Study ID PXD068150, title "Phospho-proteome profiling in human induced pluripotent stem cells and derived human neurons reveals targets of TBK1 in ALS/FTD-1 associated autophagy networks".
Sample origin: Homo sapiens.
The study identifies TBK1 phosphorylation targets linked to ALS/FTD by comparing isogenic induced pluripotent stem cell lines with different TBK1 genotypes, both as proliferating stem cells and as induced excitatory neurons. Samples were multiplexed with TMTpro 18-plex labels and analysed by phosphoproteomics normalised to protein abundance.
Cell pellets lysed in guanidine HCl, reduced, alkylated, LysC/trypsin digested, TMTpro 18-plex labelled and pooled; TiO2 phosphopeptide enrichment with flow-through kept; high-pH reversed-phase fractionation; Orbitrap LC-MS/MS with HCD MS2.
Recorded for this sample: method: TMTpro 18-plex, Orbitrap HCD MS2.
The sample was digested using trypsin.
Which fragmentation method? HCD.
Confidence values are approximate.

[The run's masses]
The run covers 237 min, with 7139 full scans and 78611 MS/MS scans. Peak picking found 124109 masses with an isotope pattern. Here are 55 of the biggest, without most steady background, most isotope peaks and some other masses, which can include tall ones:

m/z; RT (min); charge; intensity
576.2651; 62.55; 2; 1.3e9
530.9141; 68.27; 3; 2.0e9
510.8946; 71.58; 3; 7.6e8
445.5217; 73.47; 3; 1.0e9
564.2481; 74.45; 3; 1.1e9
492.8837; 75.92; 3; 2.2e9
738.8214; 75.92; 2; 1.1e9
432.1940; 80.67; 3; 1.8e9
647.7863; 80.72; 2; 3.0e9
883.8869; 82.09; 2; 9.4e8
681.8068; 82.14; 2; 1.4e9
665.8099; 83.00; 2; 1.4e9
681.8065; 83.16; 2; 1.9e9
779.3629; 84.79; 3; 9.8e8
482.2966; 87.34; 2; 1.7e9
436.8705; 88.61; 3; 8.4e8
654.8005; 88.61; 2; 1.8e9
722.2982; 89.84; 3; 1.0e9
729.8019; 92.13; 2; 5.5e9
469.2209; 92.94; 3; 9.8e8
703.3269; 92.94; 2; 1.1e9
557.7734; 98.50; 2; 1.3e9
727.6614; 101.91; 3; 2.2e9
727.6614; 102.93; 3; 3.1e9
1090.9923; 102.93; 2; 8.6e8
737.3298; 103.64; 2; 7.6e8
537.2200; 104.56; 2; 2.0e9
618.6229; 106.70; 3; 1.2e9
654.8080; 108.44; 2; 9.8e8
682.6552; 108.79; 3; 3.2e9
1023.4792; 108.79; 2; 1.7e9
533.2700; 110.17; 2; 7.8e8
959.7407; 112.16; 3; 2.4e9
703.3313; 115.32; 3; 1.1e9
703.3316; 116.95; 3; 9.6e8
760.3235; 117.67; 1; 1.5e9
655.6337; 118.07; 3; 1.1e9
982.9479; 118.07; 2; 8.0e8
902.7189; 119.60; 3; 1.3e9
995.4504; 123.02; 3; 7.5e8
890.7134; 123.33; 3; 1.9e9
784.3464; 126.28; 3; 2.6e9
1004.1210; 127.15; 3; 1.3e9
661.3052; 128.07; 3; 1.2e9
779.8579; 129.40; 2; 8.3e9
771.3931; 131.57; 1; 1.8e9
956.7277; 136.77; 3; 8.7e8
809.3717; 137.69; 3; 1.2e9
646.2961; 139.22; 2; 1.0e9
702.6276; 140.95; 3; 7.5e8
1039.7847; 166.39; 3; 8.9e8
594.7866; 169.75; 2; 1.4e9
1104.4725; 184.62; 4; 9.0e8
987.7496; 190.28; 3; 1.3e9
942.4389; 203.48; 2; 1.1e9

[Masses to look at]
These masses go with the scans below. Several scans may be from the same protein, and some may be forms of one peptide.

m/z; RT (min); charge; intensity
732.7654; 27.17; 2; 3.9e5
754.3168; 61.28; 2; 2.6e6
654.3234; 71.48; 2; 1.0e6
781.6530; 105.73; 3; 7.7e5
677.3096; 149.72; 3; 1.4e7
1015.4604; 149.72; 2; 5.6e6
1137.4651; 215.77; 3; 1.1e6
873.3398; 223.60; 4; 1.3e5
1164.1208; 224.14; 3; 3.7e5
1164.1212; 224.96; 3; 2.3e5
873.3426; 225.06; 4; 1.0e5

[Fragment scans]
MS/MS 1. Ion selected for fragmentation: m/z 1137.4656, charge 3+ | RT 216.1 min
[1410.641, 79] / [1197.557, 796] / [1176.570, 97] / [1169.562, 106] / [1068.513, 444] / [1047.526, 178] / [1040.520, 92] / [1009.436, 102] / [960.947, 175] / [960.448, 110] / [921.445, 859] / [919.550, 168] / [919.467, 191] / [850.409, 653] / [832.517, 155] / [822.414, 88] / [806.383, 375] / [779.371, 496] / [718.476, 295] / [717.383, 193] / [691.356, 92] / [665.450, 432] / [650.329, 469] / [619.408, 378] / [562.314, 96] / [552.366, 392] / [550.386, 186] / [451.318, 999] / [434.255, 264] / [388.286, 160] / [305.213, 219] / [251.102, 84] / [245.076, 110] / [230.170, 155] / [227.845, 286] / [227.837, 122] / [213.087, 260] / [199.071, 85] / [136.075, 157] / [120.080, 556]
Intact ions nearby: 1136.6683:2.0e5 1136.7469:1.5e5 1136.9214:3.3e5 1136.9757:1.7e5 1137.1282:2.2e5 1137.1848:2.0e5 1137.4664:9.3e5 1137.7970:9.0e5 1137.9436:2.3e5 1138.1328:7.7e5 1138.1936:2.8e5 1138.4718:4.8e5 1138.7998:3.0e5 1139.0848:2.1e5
Call: (tmtpro)-ETDEAAFEPDYNES(ph)DS(ph)ESNVS(ph)VK(tmtpro)
Confidence: 0.50
Alternatives: (tmtpro)-ETDEAAFEPDY(ph)NESDS(ph)ESNVS(ph)VK(tmtpro), probability 0.25; (tmtpro)-ETDEAAFEPDY(ph)NES(ph)DSESNVS(ph)VK(tmtpro), probability 0.20
Source protein: E3 ubiquitin-protein ligase RBBP6 (RBBP6, Q7Z6E9)
Assigned peaks, assuming the first: y1 451.318 | y2 550.386 | y3 717.383 | b1 434.255 | b3 650.329 | b4 779.371 | b5 850.409 | b6 921.445 | b7 1068.513 | b8 1197.557 | y3-H3PO4 619.408 | y4-H3PO4 718.476 | y5-H3PO4 832.517 | y6-H3PO4 919.550 | a5 822.414 | a7 1040.520 | a8 1169.562 | internal PD 213.087 | internal DE 245.076 | F immonium 120.080 | Y immonium 136.075 | cleaved tag 305.213

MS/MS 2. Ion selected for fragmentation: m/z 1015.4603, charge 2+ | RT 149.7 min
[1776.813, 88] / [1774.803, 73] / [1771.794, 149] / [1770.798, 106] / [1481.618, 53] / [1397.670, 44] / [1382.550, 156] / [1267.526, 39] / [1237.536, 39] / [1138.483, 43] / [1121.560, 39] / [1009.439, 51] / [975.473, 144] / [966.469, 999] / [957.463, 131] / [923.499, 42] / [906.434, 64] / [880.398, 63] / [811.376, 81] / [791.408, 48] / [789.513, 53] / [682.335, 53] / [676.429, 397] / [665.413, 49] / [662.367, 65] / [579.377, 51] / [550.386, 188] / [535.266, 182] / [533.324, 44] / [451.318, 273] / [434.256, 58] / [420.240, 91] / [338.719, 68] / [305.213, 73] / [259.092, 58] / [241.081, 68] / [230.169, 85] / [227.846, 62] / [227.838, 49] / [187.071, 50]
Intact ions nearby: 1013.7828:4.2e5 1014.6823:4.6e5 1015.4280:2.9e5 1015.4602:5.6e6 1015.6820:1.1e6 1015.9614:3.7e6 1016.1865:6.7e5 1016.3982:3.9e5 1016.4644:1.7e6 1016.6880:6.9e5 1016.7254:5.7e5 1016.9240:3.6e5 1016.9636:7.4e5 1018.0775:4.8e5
Call: (tmtpro)-DDFES(ph)EEEDVK(tmtpro)
Confidence: 0.99
Source protein: E3 ubiquitin-protein ligase RBBP6 (RBBP6, Q7Z6E9)
Assigned peaks: y1 451.318 | y2 550.386 | y3 665.413 | y5 923.499 | b1 420.240 | b2 535.266 | b3 682.335 | b4 811.376 | y7-H3PO4 1121.560 | y9-H3PO4 1397.670 | b5-H3PO4 880.398 | b6-H3PO4 1009.439 | b7-H3PO4 1138.483 | b8-H3PO4 1267.526 | b9-H3PO4 1382.550 | b10-H3PO4 1481.618 | precursor-H3PO4(2+) 966.469 | internal EE-H2O 241.081 | internal EE 259.092 | cleaved tag 305.213

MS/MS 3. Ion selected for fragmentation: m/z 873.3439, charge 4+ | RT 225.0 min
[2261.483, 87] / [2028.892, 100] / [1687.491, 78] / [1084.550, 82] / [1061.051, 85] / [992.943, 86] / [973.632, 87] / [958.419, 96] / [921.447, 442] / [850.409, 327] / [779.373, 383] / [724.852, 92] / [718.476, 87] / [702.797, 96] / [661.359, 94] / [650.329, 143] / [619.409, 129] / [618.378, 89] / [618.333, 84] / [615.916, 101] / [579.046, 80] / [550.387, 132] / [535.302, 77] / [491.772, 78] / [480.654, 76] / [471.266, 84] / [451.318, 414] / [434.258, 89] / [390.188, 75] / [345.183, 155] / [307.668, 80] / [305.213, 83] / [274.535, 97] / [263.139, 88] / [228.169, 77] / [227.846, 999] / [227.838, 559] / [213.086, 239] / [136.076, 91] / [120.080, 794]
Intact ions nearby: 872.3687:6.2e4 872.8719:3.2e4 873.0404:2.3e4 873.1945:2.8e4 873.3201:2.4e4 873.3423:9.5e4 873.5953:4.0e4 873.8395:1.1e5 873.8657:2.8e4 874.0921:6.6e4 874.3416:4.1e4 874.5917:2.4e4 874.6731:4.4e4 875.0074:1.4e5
Call: (tmtpro)-ETDEAAFEPDYNES(ph)DS(ph)ES(ph)NVS(ph)VK(tmtpro)
Confidence: 0.45
Alternatives: (tmtpro)-ETDEAAFEPDY(ph)NESDS(ph)ES(ph)NVS(ph)VK(tmtpro), probability 0.15; (tmtpro)-ETDEAAFEPDY(ph)NES(ph)DSES(ph)NVS(ph)VK(tmtpro), probability 0.15; (tmtpro)-ETDEAAFEPDY(ph)NES(ph)DS(ph)ESNVS(ph)VK(tmtpro), probability 0.15
Source protein: E3 ubiquitin-protein ligase RBBP6 (RBBP6, Q7Z6E9)
Assigned peaks, assuming the first: y1 451.318 | y2 550.387 | b1 434.258 | b2 535.302 | b3 650.329 | b4 779.373 | b5 850.409 | b6 921.447 | y3-H3PO4 619.409 | y4-H3PO4 718.476 | internal PD 213.086 | F immonium 120.080 | Y immonium 136.076 | cleaved tag 305.213

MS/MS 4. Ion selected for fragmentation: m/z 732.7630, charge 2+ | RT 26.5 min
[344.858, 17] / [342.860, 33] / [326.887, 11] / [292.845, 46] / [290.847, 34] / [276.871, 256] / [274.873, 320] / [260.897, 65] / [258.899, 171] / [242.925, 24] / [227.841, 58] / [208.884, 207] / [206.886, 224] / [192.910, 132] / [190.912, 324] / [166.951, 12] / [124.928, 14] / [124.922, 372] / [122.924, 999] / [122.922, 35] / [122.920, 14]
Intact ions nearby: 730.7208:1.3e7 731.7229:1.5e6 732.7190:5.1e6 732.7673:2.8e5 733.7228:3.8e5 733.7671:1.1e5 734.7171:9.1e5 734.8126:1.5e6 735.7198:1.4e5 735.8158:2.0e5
Call: none found

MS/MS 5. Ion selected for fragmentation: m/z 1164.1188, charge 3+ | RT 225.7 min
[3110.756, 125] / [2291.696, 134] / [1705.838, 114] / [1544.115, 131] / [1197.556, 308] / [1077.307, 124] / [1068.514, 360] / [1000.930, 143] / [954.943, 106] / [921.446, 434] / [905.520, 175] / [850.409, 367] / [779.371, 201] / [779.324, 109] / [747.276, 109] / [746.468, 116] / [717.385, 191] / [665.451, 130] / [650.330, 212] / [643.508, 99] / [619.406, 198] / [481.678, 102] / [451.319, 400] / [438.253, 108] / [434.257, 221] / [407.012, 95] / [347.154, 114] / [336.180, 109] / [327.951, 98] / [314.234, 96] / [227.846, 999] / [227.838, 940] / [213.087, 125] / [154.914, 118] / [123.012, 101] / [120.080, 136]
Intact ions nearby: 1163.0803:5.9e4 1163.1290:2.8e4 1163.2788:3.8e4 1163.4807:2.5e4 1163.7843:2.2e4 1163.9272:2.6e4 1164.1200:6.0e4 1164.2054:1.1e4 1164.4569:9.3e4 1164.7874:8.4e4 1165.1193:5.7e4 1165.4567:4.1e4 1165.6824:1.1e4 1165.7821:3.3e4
Call: (tmtpro)-ETDEAAFEPDYNES(ph)DS(ph)ES(ph)NVS(ph)VK(tmtpro)
Confidence: 0.40
Alternatives: (tmtpro)-ETDEAAFEPDY(ph)NESDS(ph)ES(ph)NVS(ph)VK(tmtpro), probability 0.20; (tmtpro)-ETDEAAFEPDY(ph)NES(ph)DSES(ph)NVS(ph)VK(tmtpro), probability 0.15; (tmtpro)-ETDEAAFEPDY(ph)NES(ph)DS(ph)ESNVS(ph)VK(tmtpro), probability 0.15
Source protein: E3 ubiquitin-protein ligase RBBP6 (RBBP6, Q7Z6E9)
Assigned peaks, assuming the first: y1 451.319 | y3 717.385 | b1 434.257 | b3 650.330 | b4 779.371 | b5 850.409 | b6 921.446 | b7 1068.514 | b8 1197.556 | y3-H3PO4 619.406 | F immonium 120.080

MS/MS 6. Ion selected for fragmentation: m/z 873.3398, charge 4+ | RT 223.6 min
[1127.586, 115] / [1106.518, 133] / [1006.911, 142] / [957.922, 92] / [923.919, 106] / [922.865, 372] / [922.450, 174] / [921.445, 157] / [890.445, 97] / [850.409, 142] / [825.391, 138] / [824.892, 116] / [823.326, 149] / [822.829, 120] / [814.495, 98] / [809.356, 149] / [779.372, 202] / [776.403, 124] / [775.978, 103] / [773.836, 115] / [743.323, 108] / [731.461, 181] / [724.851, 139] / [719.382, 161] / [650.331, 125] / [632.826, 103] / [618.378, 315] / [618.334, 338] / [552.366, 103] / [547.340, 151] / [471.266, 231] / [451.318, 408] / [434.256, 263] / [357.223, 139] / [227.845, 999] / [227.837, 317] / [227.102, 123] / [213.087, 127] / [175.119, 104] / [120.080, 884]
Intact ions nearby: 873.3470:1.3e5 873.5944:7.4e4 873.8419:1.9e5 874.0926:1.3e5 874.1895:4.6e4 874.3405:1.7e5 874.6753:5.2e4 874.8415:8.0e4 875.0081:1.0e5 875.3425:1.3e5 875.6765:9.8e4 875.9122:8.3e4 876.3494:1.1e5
Call: (tmtpro)-ETDEAAFEPDYNES(ph)DS(ph)ES(ph)NVS(ph)VK(tmtpro)
Confidence: 0.30
Alternatives: (tmtpro)-ETDEAAFEPDY(ph)NES(ph)DS(ph)ES(ph)NVSVK(tmtpro), probability 0.10; (tmtpro)-ETDEAAFEPDY(ph)NESDS(ph)ES(ph)NVS(ph)VK(tmtpro), probability 0.10; (tmtpro)-ETDEAAFEPDY(ph)NES(ph)DS(ph)ESNVS(ph)VK(tmtpro), probability 0.10
Source protein: E3 ubiquitin-protein ligase RBBP6 (RBBP6, Q7Z6E9), if the peptide is right
Assigned peaks, assuming the first: y1 451.318 | b1 434.256 | b3 650.331 | b4 779.372 | b5 850.409 | b6 921.445 | F immonium 120.080 | b6+i 922.450

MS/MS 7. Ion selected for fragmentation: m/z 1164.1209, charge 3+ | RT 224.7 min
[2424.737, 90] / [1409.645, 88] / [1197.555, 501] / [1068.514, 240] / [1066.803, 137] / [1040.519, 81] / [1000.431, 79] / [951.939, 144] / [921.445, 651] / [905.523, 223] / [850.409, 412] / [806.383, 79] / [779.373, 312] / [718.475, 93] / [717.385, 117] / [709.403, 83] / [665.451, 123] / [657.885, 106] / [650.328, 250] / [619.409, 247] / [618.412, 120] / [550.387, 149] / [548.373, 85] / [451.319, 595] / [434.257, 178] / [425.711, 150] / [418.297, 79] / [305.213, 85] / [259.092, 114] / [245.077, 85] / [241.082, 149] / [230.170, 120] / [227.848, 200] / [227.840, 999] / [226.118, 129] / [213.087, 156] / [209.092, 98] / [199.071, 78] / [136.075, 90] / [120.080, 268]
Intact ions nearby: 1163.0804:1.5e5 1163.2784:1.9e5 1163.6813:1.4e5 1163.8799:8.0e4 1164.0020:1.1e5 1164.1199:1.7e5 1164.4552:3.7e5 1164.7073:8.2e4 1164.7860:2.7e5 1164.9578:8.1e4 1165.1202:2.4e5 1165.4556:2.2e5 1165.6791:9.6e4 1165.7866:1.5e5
Call: (tmtpro)-ETDEAAFEPDYNES(ph)DS(ph)ES(ph)NVS(ph)VK(tmtpro)
Confidence: 0.55
Alternatives: (tmtpro)-ETDEAAFEPDY(ph)NESDS(ph)ES(ph)NVS(ph)VK(tmtpro), probability 0.15; (tmtpro)-ETDEAAFEPDY(ph)NES(ph)DSES(ph)NVS(ph)VK(tmtpro), probability 0.15; (tmtpro)-ETDEAAFEPDY(ph)NES(ph)DS(ph)ESNVS(ph)VK(tmtpro), probability 0.10
Source protein: E3 ubiquitin-protein ligase RBBP6 (RBBP6, Q7Z6E9)
Assigned peaks, assuming the first: y1 451.319 | y2 550.387 | y3 717.385 | b1 434.257 | b3 650.328 | b4 779.373 | b5 850.409 | b6 921.445 | b7 1068.514 | b8 1197.555 | b10 1409.645 | y3-H3PO4 619.409 | y4-H3PO4 718.475 | a7 1040.519 | internal PD 213.087 | internal DE 245.077 | F immonium 120.080 | Y immonium 136.075 | cleaved tag 305.213

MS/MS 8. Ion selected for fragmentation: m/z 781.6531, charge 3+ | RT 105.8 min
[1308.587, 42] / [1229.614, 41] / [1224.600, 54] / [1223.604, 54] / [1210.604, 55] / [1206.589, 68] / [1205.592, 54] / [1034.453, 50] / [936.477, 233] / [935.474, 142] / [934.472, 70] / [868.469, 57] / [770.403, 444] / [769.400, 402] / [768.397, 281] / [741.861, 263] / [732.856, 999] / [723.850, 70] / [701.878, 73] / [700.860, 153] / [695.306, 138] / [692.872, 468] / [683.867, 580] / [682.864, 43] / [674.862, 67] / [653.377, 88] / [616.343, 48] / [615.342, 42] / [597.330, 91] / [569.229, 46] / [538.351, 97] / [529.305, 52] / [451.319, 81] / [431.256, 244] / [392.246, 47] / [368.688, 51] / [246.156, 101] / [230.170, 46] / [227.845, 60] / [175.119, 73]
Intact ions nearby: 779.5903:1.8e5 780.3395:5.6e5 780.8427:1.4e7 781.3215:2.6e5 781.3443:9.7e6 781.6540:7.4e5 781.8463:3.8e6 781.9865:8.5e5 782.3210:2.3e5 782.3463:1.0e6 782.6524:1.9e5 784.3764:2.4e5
Call: (tmtpro)-SHSS(ph)S(ph)ASS(ph)AESQDSK(tmtpro)
Confidence: 0.25
Alternatives: (tmtpro)-SHSS(ph)S(ph)AS(ph)SAESQDSK(tmtpro), probability 0.25; (tmtpro)-SHS(ph)S(ph)SASS(ph)AESQDSK(tmtpro), probability 0.05; (tmtpro)-SHSS(ph)SAS(ph)S(ph)AESQDSK(tmtpro), probability 0.05
Source protein: E3 ubiquitin-protein ligase RBBP6 (RBBP6, Q7Z6E9), if the peptide is right
Assigned peaks, assuming the first: y1 451.319 | y2 538.351 | y3 653.377 | y5 868.469 | b1 392.246 | b2 529.305 | b3 616.343 | y9-H3PO4 1224.600

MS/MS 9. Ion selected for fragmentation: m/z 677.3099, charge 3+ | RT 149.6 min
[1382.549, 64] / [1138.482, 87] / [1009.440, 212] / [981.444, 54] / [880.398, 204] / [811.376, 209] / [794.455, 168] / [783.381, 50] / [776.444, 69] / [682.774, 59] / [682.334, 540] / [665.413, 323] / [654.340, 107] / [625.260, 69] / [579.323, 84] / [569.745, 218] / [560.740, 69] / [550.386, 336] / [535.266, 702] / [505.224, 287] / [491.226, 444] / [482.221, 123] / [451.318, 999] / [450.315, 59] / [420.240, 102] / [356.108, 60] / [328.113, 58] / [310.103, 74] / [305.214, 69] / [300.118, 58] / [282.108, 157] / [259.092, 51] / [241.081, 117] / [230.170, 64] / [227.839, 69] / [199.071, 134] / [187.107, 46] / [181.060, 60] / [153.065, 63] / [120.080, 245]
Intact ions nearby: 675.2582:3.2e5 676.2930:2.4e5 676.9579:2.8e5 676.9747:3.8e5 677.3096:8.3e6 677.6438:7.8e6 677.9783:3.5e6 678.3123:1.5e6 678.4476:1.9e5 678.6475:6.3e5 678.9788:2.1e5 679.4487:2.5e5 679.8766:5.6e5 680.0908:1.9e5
Same neutral mass as scan 2, at another charge and at about the same time. Recurring here: that scan's b1, b2, b3, b4, y1, y2 and y3.
Call: (tmtpro)-DDFES(ph)EEEDVK(tmtpro)
Confidence: 0.99
Source protein: E3 ubiquitin-protein ligase RBBP6 (RBBP6, Q7Z6E9)
Assigned peaks: y1 451.318 | y2 550.386 | y3 665.413 | y4 794.455 | b1 420.240 | b2 535.266 | b3 682.334 | b4 811.376 | y4-H2O 776.444 | b5-H3PO4 880.398 | b6-H3PO4 1009.440 | b7-H3PO4 1138.482 | b9-H3PO4 1382.549 | a3 654.340 | a4 783.381 | internal EE-H2O 241.081 | internal EE 259.092 | F immonium 120.080 | cleaved tag 305.214

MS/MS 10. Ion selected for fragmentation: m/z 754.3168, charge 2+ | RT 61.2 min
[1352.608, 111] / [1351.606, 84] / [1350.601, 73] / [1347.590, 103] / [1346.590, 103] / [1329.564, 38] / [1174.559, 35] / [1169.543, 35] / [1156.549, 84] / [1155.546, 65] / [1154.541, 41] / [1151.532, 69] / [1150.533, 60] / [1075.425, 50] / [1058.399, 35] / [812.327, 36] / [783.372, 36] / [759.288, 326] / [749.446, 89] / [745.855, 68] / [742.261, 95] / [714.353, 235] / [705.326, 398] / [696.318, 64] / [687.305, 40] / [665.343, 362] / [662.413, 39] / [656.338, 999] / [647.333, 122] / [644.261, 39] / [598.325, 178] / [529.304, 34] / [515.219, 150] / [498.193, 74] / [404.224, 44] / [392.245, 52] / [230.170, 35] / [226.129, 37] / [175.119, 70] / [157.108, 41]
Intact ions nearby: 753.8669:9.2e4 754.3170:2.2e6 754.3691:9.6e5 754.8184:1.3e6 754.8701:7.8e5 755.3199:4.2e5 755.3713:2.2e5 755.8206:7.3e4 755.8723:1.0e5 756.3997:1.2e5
Call: (tmtpro)-SHS(ph)PSGS(ph)QTR
Confidence: 0.60
Alternatives: (tmtpro)-SHS(ph)PS(ph)GSQTR, probability 0.35
Source protein: E3 ubiquitin-protein ligase RBBP6 (RBBP6, Q7Z6E9)
Assigned peaks, assuming the first: y1 175.119 | y3 404.224 | y7 812.327 | b1 392.245 | b2 529.304 | y1-H2O 157.108 | y7-H3PO4 714.353 | b3-H3PO4 598.325 | precursor-H3PO4(2+) 705.326

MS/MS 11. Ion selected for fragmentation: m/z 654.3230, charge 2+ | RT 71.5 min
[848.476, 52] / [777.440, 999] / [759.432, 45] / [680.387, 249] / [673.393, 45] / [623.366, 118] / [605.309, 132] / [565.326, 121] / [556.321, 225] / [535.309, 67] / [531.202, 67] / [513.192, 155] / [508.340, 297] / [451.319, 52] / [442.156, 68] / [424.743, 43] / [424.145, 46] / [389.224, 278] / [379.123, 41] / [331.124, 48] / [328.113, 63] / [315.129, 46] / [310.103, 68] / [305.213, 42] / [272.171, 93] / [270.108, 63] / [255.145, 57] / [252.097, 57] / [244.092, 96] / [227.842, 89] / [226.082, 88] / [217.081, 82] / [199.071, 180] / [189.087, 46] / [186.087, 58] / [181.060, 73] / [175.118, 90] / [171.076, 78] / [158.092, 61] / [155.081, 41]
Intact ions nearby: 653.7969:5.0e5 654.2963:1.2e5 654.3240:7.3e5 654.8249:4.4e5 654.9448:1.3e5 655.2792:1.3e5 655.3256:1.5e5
Call: ESENAPGDGK(tmtpro)
Confidence: 0.99
Source protein: E3 ubiquitin-protein ligase RBBP6 (RBBP6, Q7Z6E9)
Assigned peaks: y1 451.319 | y2 508.340 | y3 623.366 | y4 680.387 | y5 777.440 | y5(2+) 389.224 | y6 848.476 | y6(2+) 424.743 | b2 217.081 | b5 531.202 | y5-H2O 759.432 | b2-H2O 199.071 | b3-H2O 328.113 | b4-H2O 442.156 | b5-H2O 513.192 | a2 189.087 | internal PG 155.081 | internal NA-CO 158.092 | internal NA 186.087 | internal EN-H2O 226.082 | internal EN 244.092 | internal PGD 270.108 | internal ENA 315.129 | internal SEN 331.124 | cleaved tag 305.213

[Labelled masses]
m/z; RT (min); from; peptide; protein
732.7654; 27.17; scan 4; no label; -
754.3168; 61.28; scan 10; (tmtpro)-SHS(ph)PSGS(ph)QTR (site uncertain); RBBP6
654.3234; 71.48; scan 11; ESENAPGDGK(tmtpro); RBBP6
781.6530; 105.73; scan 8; (tmtpro)-SHSS(ph)S(ph)ASS(ph)AESQDSK(tmtpro) (only a guess); RBBP6, if the peptide is right
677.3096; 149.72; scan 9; (tmtpro)-DDFES(ph)EEEDVK(tmtpro); RBBP6
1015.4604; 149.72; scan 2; (tmtpro)-DDFES(ph)EEEDVK(tmtpro); RBBP6
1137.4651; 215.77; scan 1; (tmtpro)-ETDEAAFEPDYNES(ph)DS(ph)ESNVS(ph)VK(tmtpro) (site uncertain); RBBP6
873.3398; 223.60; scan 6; (tmtpro)-ETDEAAFEPDYNES(ph)DS(ph)ES(ph)NVS(ph)VK(tmtpro) (only a guess); RBBP6, if the peptide is right
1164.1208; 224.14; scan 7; (tmtpro)-ETDEAAFEPDYNES(ph)DS(ph)ES(ph)NVS(ph)VK(tmtpro) (site uncertain); RBBP6
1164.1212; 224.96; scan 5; (tmtpro)-ETDEAAFEPDYNES(ph)DS(ph)ES(ph)NVS(ph)VK(tmtpro) (site uncertain); RBBP6
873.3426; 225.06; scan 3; (tmtpro)-ETDEAAFEPDYNES(ph)DS(ph)ES(ph)NVS(ph)VK(tmtpro) (site uncertain); RBBP6

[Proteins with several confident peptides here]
- Scans 1, 2, 3, 5, 7, 9, 10 and 11: 4 peptides of E3 ubiquitin-protein ligase RBBP6 (RBBP6, Q7Z6E9). These scans cover residues 920-929, 1324-1334, 1631-1653 and 1703-1712 of its 1792 residues. Scans 6 and 8 may belong here too.